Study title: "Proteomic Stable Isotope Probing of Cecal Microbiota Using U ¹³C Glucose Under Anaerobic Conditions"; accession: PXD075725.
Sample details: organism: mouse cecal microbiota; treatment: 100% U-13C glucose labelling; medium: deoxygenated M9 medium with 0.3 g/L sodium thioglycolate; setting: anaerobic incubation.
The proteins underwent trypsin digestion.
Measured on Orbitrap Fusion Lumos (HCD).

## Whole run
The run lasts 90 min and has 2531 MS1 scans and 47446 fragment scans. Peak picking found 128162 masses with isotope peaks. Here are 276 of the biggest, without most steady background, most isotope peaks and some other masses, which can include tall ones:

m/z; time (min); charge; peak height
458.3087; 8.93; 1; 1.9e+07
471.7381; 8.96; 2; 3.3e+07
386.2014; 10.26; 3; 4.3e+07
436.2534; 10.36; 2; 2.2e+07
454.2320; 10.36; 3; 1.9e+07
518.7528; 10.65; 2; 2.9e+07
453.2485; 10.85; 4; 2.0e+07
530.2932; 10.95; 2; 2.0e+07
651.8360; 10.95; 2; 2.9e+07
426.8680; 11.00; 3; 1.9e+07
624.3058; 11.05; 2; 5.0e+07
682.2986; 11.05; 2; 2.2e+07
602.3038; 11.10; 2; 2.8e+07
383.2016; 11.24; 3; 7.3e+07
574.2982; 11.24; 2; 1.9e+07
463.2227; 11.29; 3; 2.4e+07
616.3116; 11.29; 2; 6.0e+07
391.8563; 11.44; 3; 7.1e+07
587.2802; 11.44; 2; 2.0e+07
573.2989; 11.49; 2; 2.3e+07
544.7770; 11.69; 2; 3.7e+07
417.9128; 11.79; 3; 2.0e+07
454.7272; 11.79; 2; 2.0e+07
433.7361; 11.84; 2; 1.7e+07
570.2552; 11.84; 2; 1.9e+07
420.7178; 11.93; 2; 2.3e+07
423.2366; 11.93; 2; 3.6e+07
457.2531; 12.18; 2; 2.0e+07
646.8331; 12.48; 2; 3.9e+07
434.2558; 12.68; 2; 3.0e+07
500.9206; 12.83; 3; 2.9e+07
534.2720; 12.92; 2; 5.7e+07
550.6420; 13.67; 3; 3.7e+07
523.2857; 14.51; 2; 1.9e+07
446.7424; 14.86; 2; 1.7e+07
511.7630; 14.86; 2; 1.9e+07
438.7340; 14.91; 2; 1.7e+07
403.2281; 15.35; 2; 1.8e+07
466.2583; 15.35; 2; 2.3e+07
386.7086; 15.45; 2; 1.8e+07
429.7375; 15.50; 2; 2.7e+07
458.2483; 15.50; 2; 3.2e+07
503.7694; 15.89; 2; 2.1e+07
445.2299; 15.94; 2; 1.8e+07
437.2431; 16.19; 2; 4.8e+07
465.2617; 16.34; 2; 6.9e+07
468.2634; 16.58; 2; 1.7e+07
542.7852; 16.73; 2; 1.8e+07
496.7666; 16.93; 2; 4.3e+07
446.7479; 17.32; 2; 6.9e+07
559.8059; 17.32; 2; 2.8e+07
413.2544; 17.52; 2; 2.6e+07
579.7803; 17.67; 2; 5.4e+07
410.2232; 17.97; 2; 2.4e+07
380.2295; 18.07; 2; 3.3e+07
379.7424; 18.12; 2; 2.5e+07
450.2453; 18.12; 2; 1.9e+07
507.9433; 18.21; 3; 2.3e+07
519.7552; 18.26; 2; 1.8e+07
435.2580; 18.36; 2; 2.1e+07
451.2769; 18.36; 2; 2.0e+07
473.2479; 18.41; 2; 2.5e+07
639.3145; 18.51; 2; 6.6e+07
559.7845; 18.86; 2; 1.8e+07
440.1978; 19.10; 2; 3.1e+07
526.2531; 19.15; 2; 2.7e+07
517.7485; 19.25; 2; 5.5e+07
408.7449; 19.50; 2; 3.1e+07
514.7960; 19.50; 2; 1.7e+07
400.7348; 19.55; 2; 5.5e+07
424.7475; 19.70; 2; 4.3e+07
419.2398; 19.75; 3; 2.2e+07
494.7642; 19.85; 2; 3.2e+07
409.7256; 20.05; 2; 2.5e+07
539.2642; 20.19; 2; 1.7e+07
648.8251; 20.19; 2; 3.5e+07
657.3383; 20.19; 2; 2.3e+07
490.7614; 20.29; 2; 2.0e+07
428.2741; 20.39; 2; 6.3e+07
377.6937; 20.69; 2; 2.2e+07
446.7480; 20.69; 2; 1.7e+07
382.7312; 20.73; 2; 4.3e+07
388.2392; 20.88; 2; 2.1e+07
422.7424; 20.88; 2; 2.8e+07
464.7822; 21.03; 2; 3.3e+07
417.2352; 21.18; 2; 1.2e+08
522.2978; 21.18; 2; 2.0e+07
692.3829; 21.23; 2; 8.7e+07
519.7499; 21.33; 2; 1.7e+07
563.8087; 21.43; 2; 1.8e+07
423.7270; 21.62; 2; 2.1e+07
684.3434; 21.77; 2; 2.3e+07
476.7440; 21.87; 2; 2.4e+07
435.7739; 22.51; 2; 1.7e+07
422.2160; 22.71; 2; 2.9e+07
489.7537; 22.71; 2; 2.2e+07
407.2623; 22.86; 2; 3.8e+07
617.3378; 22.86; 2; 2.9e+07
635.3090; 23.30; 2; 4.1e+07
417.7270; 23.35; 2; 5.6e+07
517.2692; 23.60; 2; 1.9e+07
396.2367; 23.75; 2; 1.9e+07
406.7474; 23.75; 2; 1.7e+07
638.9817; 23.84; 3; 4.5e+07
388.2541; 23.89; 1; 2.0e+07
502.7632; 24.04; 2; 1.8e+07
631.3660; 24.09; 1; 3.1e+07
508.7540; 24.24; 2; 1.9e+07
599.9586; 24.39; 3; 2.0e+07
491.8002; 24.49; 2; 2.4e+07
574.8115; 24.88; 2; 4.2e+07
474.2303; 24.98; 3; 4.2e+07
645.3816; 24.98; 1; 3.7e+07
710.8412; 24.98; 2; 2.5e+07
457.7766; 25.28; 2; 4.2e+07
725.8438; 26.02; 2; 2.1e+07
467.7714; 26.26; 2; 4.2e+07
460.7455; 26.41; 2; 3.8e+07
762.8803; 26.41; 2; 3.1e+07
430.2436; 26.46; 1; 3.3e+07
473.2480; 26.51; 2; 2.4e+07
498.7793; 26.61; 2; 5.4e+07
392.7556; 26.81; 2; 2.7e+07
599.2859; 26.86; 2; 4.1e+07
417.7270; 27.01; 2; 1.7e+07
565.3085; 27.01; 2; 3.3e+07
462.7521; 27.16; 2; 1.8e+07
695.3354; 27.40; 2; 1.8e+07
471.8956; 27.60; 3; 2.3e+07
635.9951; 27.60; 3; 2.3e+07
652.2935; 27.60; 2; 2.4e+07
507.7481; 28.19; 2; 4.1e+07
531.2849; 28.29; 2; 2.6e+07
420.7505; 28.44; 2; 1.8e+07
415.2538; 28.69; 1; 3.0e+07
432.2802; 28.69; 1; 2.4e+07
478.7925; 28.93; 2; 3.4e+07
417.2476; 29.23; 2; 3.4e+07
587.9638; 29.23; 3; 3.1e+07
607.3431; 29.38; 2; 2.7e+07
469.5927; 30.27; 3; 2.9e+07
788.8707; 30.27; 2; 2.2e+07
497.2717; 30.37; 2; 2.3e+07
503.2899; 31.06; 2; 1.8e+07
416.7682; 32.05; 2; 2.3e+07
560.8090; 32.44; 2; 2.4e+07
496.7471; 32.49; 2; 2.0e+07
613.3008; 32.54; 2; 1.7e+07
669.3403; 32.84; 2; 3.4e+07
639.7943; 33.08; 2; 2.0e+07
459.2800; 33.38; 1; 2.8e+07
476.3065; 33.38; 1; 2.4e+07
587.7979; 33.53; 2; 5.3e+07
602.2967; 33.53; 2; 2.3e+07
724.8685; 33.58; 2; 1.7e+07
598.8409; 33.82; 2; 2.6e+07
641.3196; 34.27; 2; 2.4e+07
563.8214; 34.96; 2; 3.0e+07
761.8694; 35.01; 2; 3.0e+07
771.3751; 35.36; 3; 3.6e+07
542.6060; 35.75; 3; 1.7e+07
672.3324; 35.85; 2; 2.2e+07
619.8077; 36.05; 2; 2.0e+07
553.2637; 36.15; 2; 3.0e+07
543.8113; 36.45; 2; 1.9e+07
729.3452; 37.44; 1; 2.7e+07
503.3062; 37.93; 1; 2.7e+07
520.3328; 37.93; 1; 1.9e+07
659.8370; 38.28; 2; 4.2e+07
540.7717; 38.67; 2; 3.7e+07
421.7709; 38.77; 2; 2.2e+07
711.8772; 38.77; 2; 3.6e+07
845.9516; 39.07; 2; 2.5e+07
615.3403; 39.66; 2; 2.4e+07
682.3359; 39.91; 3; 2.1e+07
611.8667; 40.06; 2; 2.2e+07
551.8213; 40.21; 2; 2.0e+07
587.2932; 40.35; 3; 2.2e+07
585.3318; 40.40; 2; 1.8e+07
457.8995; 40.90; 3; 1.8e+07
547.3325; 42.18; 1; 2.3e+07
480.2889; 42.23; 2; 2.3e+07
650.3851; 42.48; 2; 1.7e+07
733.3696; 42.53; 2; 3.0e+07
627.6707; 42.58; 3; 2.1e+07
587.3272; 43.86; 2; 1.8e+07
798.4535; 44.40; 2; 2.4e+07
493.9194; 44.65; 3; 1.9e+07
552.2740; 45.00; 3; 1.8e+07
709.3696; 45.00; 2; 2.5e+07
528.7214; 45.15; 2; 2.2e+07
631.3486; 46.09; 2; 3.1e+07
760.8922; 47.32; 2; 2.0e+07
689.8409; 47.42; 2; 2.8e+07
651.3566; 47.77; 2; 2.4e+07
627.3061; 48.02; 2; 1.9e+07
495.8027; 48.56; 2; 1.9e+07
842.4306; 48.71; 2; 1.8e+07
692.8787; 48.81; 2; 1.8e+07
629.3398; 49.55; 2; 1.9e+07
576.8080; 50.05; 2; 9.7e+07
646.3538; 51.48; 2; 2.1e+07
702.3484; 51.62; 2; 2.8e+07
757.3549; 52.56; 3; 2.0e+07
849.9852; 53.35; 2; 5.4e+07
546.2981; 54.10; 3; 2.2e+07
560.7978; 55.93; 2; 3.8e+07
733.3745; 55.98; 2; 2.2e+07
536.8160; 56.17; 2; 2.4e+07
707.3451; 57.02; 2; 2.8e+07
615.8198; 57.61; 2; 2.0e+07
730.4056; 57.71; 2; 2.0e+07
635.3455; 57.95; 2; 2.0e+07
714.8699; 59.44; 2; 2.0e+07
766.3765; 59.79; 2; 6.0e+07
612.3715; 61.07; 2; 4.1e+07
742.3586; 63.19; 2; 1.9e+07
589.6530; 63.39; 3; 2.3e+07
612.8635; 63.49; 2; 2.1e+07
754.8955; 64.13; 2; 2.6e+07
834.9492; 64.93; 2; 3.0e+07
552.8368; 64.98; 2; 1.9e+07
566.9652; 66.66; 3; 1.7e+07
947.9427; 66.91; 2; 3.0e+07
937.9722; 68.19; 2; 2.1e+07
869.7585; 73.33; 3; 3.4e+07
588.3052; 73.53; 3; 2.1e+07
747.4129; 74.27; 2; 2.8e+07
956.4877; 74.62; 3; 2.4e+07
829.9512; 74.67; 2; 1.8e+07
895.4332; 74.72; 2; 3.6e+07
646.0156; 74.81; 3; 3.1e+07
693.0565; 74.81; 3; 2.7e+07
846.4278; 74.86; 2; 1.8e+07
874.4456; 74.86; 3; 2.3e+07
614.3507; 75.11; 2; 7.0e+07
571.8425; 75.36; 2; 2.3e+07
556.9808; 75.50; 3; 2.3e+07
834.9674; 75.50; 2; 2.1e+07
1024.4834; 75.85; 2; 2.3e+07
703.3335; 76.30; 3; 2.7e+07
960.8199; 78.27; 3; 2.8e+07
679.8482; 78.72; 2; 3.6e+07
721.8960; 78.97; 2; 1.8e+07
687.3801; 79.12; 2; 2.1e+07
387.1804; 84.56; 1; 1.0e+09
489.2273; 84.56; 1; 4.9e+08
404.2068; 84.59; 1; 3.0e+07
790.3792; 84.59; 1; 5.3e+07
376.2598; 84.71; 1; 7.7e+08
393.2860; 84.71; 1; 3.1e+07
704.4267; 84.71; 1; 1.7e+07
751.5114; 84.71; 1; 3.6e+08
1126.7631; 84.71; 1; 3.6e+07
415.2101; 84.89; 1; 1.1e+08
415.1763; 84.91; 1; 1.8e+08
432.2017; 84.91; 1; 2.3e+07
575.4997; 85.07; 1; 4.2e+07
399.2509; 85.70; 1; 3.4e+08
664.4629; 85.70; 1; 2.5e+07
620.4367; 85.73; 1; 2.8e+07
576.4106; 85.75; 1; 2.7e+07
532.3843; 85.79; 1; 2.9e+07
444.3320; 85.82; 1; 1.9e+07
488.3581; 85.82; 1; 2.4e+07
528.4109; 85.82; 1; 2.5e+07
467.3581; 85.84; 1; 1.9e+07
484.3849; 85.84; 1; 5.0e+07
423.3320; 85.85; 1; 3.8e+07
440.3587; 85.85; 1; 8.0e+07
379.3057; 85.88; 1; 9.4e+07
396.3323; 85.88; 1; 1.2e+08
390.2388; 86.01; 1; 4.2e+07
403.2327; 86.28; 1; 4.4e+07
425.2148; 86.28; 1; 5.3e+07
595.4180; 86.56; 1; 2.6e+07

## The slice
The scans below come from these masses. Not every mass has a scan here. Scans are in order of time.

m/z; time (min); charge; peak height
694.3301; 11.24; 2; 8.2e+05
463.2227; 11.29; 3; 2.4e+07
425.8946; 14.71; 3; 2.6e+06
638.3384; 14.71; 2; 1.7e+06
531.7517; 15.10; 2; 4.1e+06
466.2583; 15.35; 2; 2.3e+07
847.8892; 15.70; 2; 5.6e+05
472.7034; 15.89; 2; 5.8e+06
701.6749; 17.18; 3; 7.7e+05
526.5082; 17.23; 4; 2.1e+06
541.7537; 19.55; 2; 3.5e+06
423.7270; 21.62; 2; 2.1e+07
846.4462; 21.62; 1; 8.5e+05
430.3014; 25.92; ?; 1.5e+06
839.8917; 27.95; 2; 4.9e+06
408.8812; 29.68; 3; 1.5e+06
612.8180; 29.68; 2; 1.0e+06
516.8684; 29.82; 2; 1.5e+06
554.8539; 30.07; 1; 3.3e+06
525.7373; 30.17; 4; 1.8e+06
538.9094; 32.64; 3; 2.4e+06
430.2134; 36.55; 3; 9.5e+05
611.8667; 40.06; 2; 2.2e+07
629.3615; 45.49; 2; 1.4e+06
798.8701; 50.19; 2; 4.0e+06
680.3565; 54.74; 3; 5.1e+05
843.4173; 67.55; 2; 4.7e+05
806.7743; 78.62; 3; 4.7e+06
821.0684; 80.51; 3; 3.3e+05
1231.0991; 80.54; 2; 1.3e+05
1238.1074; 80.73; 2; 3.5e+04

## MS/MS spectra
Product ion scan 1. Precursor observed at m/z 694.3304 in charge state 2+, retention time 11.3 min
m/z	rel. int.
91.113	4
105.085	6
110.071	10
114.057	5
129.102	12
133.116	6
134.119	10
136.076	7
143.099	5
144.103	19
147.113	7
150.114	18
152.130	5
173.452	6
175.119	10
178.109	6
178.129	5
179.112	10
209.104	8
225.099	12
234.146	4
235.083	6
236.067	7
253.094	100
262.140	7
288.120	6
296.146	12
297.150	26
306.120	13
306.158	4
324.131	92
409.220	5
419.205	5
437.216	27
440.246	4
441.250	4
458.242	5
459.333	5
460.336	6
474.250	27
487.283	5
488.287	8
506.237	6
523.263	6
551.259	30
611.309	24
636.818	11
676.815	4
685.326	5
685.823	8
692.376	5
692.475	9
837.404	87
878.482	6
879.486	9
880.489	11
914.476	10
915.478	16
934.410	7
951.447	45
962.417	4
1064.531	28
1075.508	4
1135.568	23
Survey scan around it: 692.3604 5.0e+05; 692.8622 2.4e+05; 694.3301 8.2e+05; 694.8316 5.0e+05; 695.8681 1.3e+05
Ion assignments:
* 175.119 = y1
* 306.158 = y2
* 474.250 = y4
* 611.309 = y5
* 837.404 = y7
* 419.205 = y7^2
* 951.447 = y8
* 1064.531 = y9
* 1135.568 = y10
* 636.818 = y11^2
* 253.094 = b2
* 324.131 = b3
* 437.216 = b4
* 551.259 = b5
* 506.237 = b9^2
* 235.083 = b2-H2O
* 306.120 = b3-H2O
* 225.099 = a2
* 409.220 = a4
* 523.263 = a5
* 685.326 = parent-H2O^2
* 685.823 = parent-NH3^2
* 209.104 = int(HA)
* 110.071 = Imm-H
ID: DHALNPEHPAMR
Confidence in the match: 99%

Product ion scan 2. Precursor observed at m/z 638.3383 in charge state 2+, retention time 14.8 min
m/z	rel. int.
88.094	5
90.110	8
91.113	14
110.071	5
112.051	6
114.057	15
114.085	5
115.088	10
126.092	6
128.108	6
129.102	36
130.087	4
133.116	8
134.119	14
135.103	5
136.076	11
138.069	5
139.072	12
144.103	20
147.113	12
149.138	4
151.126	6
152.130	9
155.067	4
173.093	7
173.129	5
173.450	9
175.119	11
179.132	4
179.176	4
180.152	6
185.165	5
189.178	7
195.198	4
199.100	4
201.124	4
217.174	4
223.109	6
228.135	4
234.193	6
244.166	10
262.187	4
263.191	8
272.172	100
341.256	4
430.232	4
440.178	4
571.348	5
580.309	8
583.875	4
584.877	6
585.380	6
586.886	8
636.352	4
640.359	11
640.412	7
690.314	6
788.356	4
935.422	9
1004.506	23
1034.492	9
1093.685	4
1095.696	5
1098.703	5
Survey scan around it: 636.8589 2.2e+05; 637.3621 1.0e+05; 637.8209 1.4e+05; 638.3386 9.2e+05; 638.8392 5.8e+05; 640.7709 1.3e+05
Ion assignments:
* 175.119 = y1
* 272.172 = y2
* 788.356 = y7
* 935.422 = y8
* 1034.492 = y9
* 341.256 = b3
* 1004.506 = b9
ID: KIVFTEGNDPR
Confidence in the match: 99%

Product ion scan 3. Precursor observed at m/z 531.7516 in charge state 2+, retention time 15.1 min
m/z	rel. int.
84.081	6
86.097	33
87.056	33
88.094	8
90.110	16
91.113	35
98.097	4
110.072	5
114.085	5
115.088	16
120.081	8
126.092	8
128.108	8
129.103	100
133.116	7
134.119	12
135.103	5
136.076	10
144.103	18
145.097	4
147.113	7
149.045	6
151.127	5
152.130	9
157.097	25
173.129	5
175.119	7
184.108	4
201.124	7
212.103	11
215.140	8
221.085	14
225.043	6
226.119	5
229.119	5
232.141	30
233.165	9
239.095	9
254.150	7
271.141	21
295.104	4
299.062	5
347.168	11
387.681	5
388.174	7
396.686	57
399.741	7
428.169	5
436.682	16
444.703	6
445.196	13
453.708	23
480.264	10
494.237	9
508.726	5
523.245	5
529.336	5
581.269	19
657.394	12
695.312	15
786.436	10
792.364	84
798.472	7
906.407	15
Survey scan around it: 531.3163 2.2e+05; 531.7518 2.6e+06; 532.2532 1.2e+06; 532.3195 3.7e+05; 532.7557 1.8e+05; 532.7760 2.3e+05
Ion assignments:
* 175.119 = y1
* 232.141 = y2
* 347.168 = y3
* 494.237 = y4
* 581.269 = y5
* 695.312 = y6
* 792.364 = y7
* 396.686 = y7^2
* 906.407 = y8
* 453.708 = y8^2
* 157.097 = b2
* 271.141 = b3
* 387.681 = y7-H2O^2
* 388.174 = y7-NH3^2
* 444.703 = y8-H2O^2
* 445.196 = y8-NH3^2
* 129.103 = a2
* 523.245 = parent-NH3^2
* 184.108 = int(NP-CO)
* 212.103 = int(NP)
* 87.056 = Imm-N
* 120.081 = Imm-F
ID: GVNPNSFDGR
Confidence in the match: 99%

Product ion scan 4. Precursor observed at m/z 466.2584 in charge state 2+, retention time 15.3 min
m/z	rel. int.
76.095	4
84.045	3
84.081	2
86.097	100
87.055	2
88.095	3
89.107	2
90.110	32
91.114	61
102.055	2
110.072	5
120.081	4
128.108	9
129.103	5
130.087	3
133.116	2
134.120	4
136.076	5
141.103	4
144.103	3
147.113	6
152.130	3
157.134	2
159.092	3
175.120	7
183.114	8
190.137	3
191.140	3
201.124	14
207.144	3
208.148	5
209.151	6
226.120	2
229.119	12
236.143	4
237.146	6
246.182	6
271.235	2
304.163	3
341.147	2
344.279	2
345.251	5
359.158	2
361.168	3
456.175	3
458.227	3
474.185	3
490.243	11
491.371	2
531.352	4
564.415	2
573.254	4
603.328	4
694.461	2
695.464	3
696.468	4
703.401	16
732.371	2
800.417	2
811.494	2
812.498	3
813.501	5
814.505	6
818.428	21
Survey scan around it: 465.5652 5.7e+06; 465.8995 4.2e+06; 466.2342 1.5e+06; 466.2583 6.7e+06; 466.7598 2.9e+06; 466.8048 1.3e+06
Ion assignments:
* 147.113 = y1
* 246.182 = y2
* 345.251 = y3
* 531.352 = y5
* 703.401 = y7
* 229.119 = b2
* 129.103 = y1-H2O
* 130.087 = y1-NH3
* 201.124 = a2
* 84.045 = Imm-E-H2O
* 84.081 = Imm-K-NH3
* 102.055 = Imm-E
ID: VEGDSVVVK
Confidence in the match: 90%

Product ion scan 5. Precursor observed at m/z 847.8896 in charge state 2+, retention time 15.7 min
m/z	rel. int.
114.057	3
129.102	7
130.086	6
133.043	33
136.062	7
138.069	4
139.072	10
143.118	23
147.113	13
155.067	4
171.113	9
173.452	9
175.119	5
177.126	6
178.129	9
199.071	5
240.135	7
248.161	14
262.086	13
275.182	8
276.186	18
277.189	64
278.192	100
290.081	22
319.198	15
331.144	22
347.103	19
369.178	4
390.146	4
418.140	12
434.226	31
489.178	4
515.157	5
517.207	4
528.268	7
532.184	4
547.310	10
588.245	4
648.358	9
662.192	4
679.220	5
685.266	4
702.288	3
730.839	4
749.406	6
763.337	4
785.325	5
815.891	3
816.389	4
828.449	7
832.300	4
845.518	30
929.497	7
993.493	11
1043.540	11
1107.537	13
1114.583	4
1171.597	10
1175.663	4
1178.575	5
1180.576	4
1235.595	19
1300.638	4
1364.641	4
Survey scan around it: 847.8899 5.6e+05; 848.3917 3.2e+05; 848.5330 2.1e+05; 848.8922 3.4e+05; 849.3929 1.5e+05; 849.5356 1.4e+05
Ion assignments:
* 147.113 = y1
* 248.161 = y2
* 319.198 = y3
* 434.226 = y4
* 547.310 = y5
* 648.358 = y6
* 749.406 = y7
* 993.493 = y9
* 1107.537 = y10
* 1178.575 = y11
* 1235.595 = y12
* 1364.641 = y13
* 171.113 = b2
* 331.144 = b3
* 517.207 = b5
* 588.245 = b6
* 702.288 = b7
* 129.102 = y1-H2O
* 130.086 = y1-NH3
* 828.449 = y8-H2O
* 929.497 = y9-CH4SO
* 1043.540 = y10-CH4SO
* 1114.583 = y11-CH4SO
* 1171.597 = y12-CH4SO
* 1300.638 = y13-CH4SO
* 685.266 = b7-NH3
* 785.325 = b8-CH4SO
* 832.300 = b8-NH3
* 143.118 = a2
* 815.891 = parent-CH4SO^2
* 347.103 = int(C(cam)EG)
* 390.146 = int(GANM(ox))
* 418.140 = int(C(cam)EGA)
* 528.268 = int(PTTID)
* 133.043 = Imm-C(cam)
* 816.389 = parent-CH4SO^2+i
ID: AVC(cam)EGANM(ox)PTTIDATK
Confidence in the match: 99%

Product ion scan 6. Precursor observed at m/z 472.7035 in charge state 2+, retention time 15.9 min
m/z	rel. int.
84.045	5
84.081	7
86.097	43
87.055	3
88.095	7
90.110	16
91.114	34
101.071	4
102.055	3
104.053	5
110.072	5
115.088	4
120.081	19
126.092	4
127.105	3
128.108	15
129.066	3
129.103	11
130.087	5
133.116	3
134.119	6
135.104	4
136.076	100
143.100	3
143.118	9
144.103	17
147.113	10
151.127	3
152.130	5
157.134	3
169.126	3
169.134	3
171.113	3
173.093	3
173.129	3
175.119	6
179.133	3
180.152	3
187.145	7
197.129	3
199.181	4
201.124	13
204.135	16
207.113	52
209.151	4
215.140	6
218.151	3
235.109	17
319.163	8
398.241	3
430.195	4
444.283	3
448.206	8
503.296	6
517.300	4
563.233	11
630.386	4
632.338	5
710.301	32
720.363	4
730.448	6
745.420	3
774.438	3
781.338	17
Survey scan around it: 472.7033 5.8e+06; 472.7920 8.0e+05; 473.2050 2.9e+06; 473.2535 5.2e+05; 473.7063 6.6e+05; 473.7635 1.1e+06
Ion assignments:
* 147.113 = y1
* 204.135 = y2
* 319.163 = y3
* 448.206 = y4
* 563.233 = y5
* 710.301 = y6
* 781.338 = y7
* 235.109 = b2
* 129.103 = y1-H2O
* 130.087 = y1-NH3
* 430.195 = y4-H2O
* 207.113 = a2
* 84.045 = Imm-E-H2O
* 84.081 = Imm-K-NH3
* 102.055 = Imm-E
* 120.081 = Imm-F
* 136.076 = Imm-Y
ID: YAFDEDGK
Confidence in the match: 99%

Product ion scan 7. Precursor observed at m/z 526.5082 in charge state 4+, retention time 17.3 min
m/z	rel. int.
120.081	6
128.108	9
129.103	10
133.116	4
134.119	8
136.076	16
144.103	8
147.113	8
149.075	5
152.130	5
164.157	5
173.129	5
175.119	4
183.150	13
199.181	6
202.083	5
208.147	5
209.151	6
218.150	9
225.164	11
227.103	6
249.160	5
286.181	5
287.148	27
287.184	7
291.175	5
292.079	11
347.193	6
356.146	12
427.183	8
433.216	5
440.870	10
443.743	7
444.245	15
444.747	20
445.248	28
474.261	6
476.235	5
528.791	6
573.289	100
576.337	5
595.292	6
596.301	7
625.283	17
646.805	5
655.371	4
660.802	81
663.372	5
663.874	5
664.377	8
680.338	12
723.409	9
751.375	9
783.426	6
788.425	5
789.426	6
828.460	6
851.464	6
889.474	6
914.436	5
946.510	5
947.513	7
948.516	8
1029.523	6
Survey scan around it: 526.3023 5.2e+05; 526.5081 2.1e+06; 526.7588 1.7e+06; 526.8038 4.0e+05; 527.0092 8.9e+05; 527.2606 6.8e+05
Ion assignments:
* 147.113 = y1
* 218.150 = y2
* 347.193 = y3
* 476.235 = y4
* 573.289 = y5
* 287.148 = y5^2
* 783.426 = y7
* 292.079 = b2
* 625.283 = b12^2
* 660.802 = b13^2
* 440.870 = b13^3
* 129.103 = y1-H2O
* 227.103 = int(PE)
* 356.146 = int(PEE)
* 427.183 = int(PEEA)
ID: MC(cam)TVAQGVHHGAAPIPEEAK
Confidence in the match: 90%

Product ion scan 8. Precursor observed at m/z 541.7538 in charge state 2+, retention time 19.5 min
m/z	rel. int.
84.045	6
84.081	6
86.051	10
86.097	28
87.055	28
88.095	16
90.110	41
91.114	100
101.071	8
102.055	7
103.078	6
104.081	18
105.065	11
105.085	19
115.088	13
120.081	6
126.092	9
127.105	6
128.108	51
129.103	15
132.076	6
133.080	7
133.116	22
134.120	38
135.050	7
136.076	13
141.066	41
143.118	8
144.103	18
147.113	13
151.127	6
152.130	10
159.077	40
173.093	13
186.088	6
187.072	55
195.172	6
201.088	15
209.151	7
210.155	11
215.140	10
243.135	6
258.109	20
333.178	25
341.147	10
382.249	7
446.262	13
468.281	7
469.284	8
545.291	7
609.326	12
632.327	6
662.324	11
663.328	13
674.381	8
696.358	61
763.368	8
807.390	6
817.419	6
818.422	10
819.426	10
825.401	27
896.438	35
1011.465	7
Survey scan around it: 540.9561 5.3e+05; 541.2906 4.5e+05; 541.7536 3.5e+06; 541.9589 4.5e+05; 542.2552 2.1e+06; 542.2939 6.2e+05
Ion assignments:
* 147.113 = y1
* 333.178 = y3
* 446.262 = y4
* 609.326 = y5
* 696.358 = y6
* 825.401 = y7
* 896.438 = y8
* 1011.465 = y9
* 187.072 = b2
* 258.109 = b3
* 129.103 = y1-H2O
* 807.390 = y7-H2O
* 159.077 = a2
* 84.045 = Imm-E-H2O
* 84.081 = Imm-K-NH3
* 86.097 = Imm-L/I
* 102.055 = Imm-E
* 136.076 = Imm-Y
ID: ADAESYLGEK
Confidence in the match: 99%

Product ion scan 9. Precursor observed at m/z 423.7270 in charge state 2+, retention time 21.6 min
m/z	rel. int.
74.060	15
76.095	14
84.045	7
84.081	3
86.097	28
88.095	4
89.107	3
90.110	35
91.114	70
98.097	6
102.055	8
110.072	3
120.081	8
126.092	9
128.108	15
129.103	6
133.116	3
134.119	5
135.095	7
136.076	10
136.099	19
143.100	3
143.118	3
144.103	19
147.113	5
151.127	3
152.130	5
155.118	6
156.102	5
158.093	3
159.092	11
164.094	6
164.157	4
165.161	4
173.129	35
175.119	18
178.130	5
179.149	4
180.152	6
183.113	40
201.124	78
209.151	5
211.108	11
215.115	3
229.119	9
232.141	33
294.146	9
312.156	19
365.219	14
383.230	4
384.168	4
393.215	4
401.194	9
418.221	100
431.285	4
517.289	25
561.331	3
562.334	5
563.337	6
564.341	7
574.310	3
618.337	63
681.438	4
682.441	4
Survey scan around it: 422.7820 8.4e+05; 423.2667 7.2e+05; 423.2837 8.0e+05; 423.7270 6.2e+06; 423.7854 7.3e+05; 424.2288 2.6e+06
Ion assignments:
* 175.119 = y1
* 232.141 = y2
* 418.221 = y3
* 517.289 = y4
* 618.337 = y5
* 229.119 = b2
* 158.093 = y1-NH3
* 215.115 = y2-NH3
* 401.194 = y3-NH3
* 211.108 = b2-H2O
* 312.156 = b3-H2O
* 102.055 = a1
* 201.124 = a2
* 74.060 = Imm-T
* 84.045 = Imm-E-H2O
* 159.092 = Imm-W
ID: EVTVWGR
Confidence in the match: 98%

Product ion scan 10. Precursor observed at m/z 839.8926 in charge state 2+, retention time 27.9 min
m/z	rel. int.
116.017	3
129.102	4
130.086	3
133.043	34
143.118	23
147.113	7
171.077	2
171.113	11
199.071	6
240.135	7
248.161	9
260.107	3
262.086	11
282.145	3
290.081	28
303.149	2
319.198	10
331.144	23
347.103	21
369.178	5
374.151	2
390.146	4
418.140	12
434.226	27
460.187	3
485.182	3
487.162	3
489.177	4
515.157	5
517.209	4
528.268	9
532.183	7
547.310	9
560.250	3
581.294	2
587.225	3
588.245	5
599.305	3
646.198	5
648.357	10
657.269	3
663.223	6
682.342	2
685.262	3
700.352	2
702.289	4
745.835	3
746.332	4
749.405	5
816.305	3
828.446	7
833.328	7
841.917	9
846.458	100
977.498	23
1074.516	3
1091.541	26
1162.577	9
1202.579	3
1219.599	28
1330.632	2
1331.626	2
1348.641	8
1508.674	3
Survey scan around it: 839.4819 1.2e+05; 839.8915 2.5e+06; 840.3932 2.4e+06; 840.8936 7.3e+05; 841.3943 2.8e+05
Against scan 5, this peptide measures about 15.99 Da lighter. The peaks in common include scan 5's b7, y1, y2, y3, y4, y5, y6 and y7. Shifted by that mass: that scan's y9 to 977.498, y10 to 1091.541, y11 to 1162.577, y12 to 1219.599, y13 to 1348.641.
Ion assignments:
* 147.113 = y1
* 248.161 = y2
* 319.198 = y3
* 434.226 = y4
* 547.310 = y5
* 648.357 = y6
* 749.405 = y7
* 846.458 = y8
* 977.498 = y9
* 1091.541 = y10
* 1162.577 = y11
* 1219.599 = y12
* 1348.641 = y13
* 1508.674 = y14
* 171.113 = b2
* 331.144 = b3
* 460.187 = b4
* 517.209 = b5
* 588.245 = b6
* 702.289 = b7
* 833.328 = b8
* 129.102 = y1-H2O
* 130.086 = y1-NH3
* 828.446 = y8-H2O
* 1074.516 = y10-NH3
* 1202.579 = y12-NH3
* 1330.632 = y13-H2O
* 1331.626 = y13-NH3
* 745.835 = y14-H2O^2
* 746.332 = y14-NH3^2
* 685.262 = b7-NH3
* 816.305 = b8-NH3
* 143.118 = a2
* 303.149 = a3
* 560.250 = a6
* 260.107 = int(VC(cam))
* 262.086 = int(C(cam)E-CO)
* 290.081 = int(C(cam)E)
* 347.103 = int(C(cam)EG)
* 374.151 = int(GANM)
* 418.140 = int(C(cam)EGA)
* 528.268 = int(PTTID)
* 599.305 = int(PTTIDA)
* 133.043 = Imm-C(cam)
ID: AVC(cam)EGANMPTTIDATK
Confidence in the match: 99%

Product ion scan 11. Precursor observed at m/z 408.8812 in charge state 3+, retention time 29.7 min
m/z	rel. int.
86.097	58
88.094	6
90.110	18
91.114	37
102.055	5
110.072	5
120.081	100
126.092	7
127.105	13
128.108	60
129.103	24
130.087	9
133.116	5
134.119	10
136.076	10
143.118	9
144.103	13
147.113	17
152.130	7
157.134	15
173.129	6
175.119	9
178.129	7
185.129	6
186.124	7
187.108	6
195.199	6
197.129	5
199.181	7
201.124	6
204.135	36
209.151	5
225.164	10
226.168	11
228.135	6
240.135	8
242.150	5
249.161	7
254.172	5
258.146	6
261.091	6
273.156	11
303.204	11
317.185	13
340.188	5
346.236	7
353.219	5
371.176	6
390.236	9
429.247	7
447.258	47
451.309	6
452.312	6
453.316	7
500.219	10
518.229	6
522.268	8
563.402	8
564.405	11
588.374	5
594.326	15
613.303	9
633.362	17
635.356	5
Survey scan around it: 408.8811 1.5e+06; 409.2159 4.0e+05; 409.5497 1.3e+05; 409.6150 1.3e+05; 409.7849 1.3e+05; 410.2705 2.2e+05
Ion assignments:
* 147.113 = y1
* 204.135 = y2
* 303.204 = y3
* 390.236 = y4
* 447.258 = y5
* 594.326 = y6
* 258.146 = b2
* 518.229 = b4
* 129.103 = y1-H2O
* 130.087 = y1-NH3
* 186.124 = y2-H2O
* 187.108 = y2-NH3
* 429.247 = y5-H2O
* 240.135 = b2-H2O
* 371.176 = b3-H2O
* 500.219 = b4-H2O
* 613.303 = b5-H2O
* 102.055 = a1
* 261.091 = int(ME)
* 86.097 = Imm-L/I
* 120.081 = Imm-F
ID: EKMELFGSVGK
Confidence in the match: 99%

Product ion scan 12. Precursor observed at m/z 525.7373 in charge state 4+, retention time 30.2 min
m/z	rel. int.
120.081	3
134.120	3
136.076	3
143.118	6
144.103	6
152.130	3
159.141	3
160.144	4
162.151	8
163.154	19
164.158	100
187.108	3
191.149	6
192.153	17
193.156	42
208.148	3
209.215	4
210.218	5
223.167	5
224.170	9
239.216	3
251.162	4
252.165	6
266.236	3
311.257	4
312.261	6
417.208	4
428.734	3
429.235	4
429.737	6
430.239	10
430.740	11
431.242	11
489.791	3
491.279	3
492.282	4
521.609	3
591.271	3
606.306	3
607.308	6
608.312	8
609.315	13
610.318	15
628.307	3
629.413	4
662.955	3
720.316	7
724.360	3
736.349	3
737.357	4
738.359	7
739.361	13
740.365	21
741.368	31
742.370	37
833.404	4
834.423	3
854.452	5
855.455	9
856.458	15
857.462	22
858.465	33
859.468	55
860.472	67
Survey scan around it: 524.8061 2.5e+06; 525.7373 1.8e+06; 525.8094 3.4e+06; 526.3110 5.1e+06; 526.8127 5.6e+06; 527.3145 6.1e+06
Ion assignments:
* 591.271 = y4
* 720.316 = y5
* 662.955 = y18^3
* 143.118 = a2
* 120.081 = Imm-F
ID: LGIC(cam)GEHGGDPTSVEFC(cam)HK
Confidence in the match: 40%

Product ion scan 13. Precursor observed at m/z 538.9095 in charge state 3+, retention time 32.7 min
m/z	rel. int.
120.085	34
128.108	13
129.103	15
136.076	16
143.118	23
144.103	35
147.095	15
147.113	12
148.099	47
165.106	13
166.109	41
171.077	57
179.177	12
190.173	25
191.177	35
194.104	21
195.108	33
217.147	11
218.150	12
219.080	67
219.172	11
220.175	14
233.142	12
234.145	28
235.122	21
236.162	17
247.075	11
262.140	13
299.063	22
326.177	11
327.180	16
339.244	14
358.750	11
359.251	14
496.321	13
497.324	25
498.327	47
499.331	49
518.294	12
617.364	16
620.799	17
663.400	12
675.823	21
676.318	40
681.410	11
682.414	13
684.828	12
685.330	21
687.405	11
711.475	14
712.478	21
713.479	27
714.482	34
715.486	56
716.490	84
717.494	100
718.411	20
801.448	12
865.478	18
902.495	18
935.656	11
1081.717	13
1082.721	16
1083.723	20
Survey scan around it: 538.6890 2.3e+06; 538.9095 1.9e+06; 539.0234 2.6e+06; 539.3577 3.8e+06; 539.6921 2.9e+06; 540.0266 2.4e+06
Ion assignments:
* 147.113 = y1
* 518.294 = y4
* 617.364 = y5
* 718.411 = y6
* 865.478 = y7
* 620.799 = y10^2
* 684.828 = y11^2
* 247.075 = b2
* 129.103 = y1-H2O
* 675.823 = y11-H2O^2
* 676.318 = y11-NH3^2
* 219.080 = a2
ID: DMQDMEFTVENKK
Confidence in the match: 99%

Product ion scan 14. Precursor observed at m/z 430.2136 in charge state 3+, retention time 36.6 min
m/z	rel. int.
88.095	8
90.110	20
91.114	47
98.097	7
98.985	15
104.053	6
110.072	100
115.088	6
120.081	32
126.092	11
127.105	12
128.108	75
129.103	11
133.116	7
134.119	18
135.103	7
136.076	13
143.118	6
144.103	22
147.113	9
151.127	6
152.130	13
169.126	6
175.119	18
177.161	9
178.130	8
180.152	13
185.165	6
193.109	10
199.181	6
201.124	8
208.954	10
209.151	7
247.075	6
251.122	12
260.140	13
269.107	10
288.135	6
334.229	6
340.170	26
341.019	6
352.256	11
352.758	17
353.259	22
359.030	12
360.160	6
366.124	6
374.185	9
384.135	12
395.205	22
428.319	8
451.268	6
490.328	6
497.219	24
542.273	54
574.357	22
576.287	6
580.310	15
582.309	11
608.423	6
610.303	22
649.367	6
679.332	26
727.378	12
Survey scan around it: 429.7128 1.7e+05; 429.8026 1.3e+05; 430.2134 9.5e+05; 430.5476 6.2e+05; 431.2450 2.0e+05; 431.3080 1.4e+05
Ion assignments:
* 175.119 = y1
* 395.205 = y3
* 542.273 = y4
* 679.332 = y5
* 340.170 = y5^2
* 576.287 = y9^2
* 269.107 = b2
* 384.135 = b3
* 497.219 = b4
* 610.303 = b5
* 374.185 = b6^2
* 366.124 = b3-H2O
* 582.309 = a5
* 360.160 = int(MDL)
* 104.053 = Imm-M
* 110.072 = Imm-H
* 120.081 = Imm-F
* 136.076 = Imm-Y
ID: HMDLIHFYGR
Confidence in the match: 99%

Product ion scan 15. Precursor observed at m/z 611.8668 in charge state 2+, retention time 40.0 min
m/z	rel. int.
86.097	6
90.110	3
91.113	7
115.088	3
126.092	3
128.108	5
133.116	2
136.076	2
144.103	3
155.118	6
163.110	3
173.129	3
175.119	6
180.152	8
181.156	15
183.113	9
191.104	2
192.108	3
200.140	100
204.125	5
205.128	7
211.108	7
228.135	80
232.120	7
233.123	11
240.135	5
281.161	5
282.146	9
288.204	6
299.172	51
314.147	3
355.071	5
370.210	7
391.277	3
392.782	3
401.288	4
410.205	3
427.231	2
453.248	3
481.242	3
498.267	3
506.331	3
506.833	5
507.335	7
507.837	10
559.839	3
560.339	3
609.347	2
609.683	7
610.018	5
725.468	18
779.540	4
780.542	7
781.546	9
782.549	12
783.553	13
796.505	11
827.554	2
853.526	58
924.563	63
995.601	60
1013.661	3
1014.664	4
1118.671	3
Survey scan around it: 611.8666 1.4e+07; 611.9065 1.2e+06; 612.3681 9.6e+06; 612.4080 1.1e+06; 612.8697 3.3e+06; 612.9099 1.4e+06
Ion assignments:
* 175.119 = y1
* 288.204 = y2
* 401.288 = y3
* 725.468 = y6
* 796.505 = y7
* 853.526 = y8
* 924.563 = y9
* 995.601 = y10
* 228.135 = b2
* 299.172 = b3
* 370.210 = b4
* 427.231 = b5
* 498.267 = b6
* 211.108 = b2-NH3
* 281.161 = b3-H2O
* 282.146 = b3-NH3
* 410.205 = b5-NH3
* 481.242 = b6-NH3
* 200.140 = a2
* 314.147 = int(AGAN)
* 86.097 = Imm-L/I
ID: NLAAGANPILLR
Confidence in the match: 75%

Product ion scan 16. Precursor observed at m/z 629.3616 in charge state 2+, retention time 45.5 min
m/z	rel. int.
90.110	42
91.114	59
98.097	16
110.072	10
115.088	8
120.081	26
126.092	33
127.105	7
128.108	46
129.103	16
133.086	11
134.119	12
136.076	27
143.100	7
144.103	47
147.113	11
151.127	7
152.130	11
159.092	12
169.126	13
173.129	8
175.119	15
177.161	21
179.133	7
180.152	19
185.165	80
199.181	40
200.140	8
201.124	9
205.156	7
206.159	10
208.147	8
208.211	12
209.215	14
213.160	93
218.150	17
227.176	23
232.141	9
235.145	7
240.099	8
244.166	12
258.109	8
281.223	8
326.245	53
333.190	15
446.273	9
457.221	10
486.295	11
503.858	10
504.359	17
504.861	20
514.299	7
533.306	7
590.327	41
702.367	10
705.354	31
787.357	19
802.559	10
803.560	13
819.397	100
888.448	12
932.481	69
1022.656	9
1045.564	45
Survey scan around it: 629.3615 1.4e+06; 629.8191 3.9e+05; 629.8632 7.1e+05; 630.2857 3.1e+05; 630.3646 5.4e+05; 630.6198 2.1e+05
Ion assignments:
* 175.119 = y1
* 232.141 = y2
* 333.190 = y3
* 446.273 = y4
* 533.306 = y5
* 590.327 = y6
* 705.354 = y7
* 819.397 = y8
* 932.481 = y9
* 1045.564 = y10
* 213.160 = b2
* 326.245 = b3
* 185.165 = a2
* 173.129 = int(SI-CO)
* 199.181 = int(LL-CO)
* 201.124 = int(SI)
* 227.176 = int(LL)
ID: VLLLNDGSITGR
Confidence in the match: 75%

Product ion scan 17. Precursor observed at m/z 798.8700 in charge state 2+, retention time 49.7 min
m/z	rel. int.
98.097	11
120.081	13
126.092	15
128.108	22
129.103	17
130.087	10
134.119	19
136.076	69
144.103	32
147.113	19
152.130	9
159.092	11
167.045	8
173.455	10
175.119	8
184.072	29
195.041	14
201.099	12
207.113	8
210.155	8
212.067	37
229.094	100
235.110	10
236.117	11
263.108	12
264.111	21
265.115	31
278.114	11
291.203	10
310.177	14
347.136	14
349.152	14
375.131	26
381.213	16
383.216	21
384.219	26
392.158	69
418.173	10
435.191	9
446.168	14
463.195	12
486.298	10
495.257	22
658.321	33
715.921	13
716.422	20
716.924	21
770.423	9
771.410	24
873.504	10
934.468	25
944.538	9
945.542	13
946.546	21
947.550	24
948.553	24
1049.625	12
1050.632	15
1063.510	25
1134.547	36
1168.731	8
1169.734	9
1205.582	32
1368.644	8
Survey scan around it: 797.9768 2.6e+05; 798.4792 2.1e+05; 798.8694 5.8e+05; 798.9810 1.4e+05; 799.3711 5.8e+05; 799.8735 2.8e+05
Ion assignments:
* 147.113 = y1
* 310.177 = y2
* 381.213 = y3
* 495.257 = y4
* 658.321 = y5
* 771.410 = y6
* 934.468 = y7
* 1063.510 = y8
* 1134.547 = y9
* 1205.582 = y10
* 1368.644 = y11
* 229.094 = b2
* 392.158 = b3
* 463.195 = b4
* 129.103 = y1-H2O
* 130.087 = y1-NH3
* 212.067 = b2-NH3
* 375.131 = b3-NH3
* 446.168 = b4-NH3
* 201.099 = a2
* 207.113 = int(YA-CO)
* 235.110 = int(YA)
* 278.114 = int(NY)
* 349.152 = int(NYA)
* 435.191 = int(YAAE)
* 136.076 = Imm-Y
ID: NNYAAEYIYNAYK
Confidence in the match: 99%

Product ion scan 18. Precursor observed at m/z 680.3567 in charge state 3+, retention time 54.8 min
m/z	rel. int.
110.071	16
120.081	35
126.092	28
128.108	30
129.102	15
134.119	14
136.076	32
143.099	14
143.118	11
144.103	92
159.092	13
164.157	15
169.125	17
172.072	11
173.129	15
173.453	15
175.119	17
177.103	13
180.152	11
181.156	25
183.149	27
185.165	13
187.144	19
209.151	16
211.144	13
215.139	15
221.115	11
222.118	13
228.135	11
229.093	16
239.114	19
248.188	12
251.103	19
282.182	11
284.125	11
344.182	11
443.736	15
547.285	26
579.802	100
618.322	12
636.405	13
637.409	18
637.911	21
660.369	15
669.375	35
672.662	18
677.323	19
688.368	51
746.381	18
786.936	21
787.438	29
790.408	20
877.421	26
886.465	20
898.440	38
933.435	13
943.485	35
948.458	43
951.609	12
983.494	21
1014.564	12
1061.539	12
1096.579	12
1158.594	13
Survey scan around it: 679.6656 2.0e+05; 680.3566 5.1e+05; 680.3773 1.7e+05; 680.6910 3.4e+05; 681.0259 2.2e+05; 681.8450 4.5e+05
Ion assignments: no ion series assigned
ID: unknown

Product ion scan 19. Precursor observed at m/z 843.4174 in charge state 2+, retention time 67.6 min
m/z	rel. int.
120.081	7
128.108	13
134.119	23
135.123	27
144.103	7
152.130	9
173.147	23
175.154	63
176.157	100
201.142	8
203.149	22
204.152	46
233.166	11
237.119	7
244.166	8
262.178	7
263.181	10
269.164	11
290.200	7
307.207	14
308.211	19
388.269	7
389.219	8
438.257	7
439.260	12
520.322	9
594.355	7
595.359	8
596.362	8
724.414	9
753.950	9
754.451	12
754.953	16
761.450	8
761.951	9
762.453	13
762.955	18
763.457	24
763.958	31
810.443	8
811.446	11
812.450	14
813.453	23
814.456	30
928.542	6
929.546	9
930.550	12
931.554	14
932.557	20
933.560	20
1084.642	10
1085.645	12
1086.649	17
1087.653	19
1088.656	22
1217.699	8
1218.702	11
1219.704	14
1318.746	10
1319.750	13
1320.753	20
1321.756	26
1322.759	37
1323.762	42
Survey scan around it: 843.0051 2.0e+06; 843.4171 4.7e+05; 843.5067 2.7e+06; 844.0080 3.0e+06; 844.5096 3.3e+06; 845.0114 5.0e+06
Ion assignments:
* 244.166 = y2
* 389.219 = b3
* 233.166 = a2
* 120.081 = Imm-F
ID: FIQMYSDVVMEVPK
Confidence in the match: 60%

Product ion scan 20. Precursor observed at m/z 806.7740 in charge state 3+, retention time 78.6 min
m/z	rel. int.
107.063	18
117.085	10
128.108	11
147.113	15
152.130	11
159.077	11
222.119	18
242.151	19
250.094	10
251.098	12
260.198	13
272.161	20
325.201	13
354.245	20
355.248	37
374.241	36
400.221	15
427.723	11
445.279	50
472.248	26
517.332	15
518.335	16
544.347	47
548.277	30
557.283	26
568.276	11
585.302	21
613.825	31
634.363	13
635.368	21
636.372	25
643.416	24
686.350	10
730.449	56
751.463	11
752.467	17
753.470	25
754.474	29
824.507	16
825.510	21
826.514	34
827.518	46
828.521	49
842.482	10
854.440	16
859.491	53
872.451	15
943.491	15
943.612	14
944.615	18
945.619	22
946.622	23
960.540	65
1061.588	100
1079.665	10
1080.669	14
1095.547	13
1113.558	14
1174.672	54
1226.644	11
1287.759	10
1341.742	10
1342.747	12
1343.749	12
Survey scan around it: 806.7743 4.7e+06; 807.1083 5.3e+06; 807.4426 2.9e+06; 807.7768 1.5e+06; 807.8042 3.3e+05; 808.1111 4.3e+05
Ion assignments:
* 147.113 = y1
* 260.198 = y2
* 374.241 = y3
* 445.279 = y4
* 544.347 = y5
* 643.416 = y6
* 730.449 = y7
* 859.491 = y8
* 960.540 = y9
* 1061.588 = y10
* 1174.672 = y11
* 1287.759 = y12
* 159.077 = b2
* 272.161 = b3
* 400.221 = b4
* 585.302 = b6
* 686.350 = b7
* 872.451 = b9
* 943.491 = b10
* 568.276 = b6-NH3
* 854.440 = b9-H2O
* 1113.558 = b12-H2O
* 1226.644 = b13-H2O
* 242.151 = int(LQ)
ID: SALQNATSVASTLLTTESVVANIK
Confidence in the match: 99%

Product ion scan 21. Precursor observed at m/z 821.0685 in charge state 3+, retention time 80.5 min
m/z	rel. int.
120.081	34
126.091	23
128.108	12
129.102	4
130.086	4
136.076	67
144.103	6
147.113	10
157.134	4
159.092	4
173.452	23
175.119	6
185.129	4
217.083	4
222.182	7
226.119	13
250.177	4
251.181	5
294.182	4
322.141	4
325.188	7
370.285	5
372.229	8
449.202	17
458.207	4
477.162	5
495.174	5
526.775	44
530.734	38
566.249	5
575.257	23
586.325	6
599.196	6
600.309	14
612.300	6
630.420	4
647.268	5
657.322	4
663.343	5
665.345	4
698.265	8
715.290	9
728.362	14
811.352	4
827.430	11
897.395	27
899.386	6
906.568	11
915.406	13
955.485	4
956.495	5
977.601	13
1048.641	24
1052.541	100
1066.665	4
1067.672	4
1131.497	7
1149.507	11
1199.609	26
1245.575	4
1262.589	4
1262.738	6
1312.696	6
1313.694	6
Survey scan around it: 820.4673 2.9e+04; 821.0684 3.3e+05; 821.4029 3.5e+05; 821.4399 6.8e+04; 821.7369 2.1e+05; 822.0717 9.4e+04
Ion assignments:
* 147.113 = y1
* 294.182 = y2
* 657.322 = y5
* 728.362 = y6
* 827.430 = y7
* 955.485 = y8
* 1052.541 = y9
* 526.775 = y9^2
* 1199.609 = y10
* 600.309 = y10^2
* 1312.696 = y11
* 715.290 = b6
* 915.406 = b8
* 1149.507 = b10
* 1262.589 = b11
* 129.102 = y1-H2O
* 130.086 = y1-NH3
* 599.196 = b5-NH3
* 698.265 = b6-NH3
* 811.352 = b7-NH3
* 897.395 = b8-H2O
* 1131.497 = b10-H2O
* 1245.575 = b11-NH3
* 157.134 = int(AL-CO)
* 185.129 = int(AL)
* 217.083 = int(TD)
* 226.119 = int(PQ)
* 322.141 = int(SYA)
* 325.188 = int(PQV)
* 612.300 = int(PQVATD)
* 120.081 = Imm-F
* 136.076 = Imm-Y
* 1313.694 = y11+i
ID: QQDEDVLSYALFPQVATDFFK
Confidence in the match: 99%

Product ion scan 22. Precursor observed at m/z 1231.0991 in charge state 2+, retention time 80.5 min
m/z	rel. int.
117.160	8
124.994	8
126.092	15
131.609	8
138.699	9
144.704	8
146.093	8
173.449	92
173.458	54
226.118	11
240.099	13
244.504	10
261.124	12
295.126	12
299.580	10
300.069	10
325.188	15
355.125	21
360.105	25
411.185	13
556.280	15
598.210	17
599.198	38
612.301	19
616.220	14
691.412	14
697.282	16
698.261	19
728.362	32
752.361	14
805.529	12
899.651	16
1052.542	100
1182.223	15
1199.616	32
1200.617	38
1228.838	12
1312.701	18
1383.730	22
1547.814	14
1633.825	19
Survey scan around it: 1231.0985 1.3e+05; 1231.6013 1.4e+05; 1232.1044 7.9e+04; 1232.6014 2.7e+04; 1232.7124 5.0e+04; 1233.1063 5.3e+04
The same neutral mass as scan 21, in a different charge state and at about the same time. Recurring here: scan 21's y6, y9, y10 and y11.
Ion assignments:
* 556.280 = y4
* 728.362 = y6
* 1052.542 = y9
* 1199.616 = y10
* 1312.701 = y11
* 1383.730 = y12
* 1633.825 = y14
* 616.220 = b5
* 240.099 = b2-NH3
* 355.125 = b3-NH3
* 598.210 = b5-H2O
* 599.198 = b5-NH3
* 697.282 = b6-H2O
* 698.261 = b6-NH3
* 226.118 = int(PQ)
* 325.188 = int(PQV)
* 360.105 = int(DED)
* 612.301 = int(PQVATD)
* 1200.617 = y10+i
ID: QQDEDVLSYALFPQVATDFFK
Confidence in the match: 90%

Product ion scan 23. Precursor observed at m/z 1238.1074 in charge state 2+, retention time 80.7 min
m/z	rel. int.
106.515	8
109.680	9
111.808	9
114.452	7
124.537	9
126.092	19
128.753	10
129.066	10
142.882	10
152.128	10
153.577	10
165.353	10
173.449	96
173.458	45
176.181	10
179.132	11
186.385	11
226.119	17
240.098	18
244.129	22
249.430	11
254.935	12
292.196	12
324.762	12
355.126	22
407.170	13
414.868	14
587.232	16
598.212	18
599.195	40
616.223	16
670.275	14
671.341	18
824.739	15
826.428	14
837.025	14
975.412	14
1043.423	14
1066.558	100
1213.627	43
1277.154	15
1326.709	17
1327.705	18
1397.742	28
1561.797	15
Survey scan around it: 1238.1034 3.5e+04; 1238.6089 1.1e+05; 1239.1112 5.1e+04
Ion assignments: no ion series assigned
ID: unassigned

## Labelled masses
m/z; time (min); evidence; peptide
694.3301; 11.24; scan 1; DHALNPEHPAMR
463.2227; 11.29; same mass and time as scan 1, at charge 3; DHALNPEHPAMR
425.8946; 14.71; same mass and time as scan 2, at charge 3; KIVFTEGNDPR
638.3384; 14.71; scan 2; KIVFTEGNDPR
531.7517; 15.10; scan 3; GVNPNSFDGR
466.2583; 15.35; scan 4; VEGDSVVVK
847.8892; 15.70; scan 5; AVC(cam)EGANM(ox)PTTIDATK
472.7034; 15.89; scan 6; YAFDEDGK
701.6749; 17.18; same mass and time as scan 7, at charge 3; MC(cam)TVAQGVHHGAAPIPEEAK
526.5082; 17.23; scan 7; MC(cam)TVAQGVHHGAAPIPEEAK
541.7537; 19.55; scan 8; ADAESYLGEK
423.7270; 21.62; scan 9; EVTVWGR
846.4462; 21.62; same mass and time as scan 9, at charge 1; EVTVWGR
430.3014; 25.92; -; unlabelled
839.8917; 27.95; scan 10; AVC(cam)EGANMPTTIDATK
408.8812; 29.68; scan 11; EKMELFGSVGK
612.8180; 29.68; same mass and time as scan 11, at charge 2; EKMELFGSVGK
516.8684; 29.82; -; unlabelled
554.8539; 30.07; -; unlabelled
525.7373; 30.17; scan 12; LGIC(cam)GEHGGDPTSVEFC(cam)HK (only a guess)
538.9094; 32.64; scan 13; DMQDMEFTVENKK
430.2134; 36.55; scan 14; HMDLIHFYGR
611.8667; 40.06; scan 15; NLAAGANPILLR (uncertain)
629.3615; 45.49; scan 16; VLLLNDGSITGR (uncertain)
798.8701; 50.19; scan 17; NNYAAEYIYNAYK
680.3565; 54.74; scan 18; unlabelled
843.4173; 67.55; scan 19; FIQMYSDVVMEVPK (uncertain)
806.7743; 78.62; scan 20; SALQNATSVASTLLTTESVVANIK
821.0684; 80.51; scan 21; QQDEDVLSYALFPQVATDFFK
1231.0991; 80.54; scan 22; QQDEDVLSYALFPQVATDFFK
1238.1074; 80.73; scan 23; unlabelled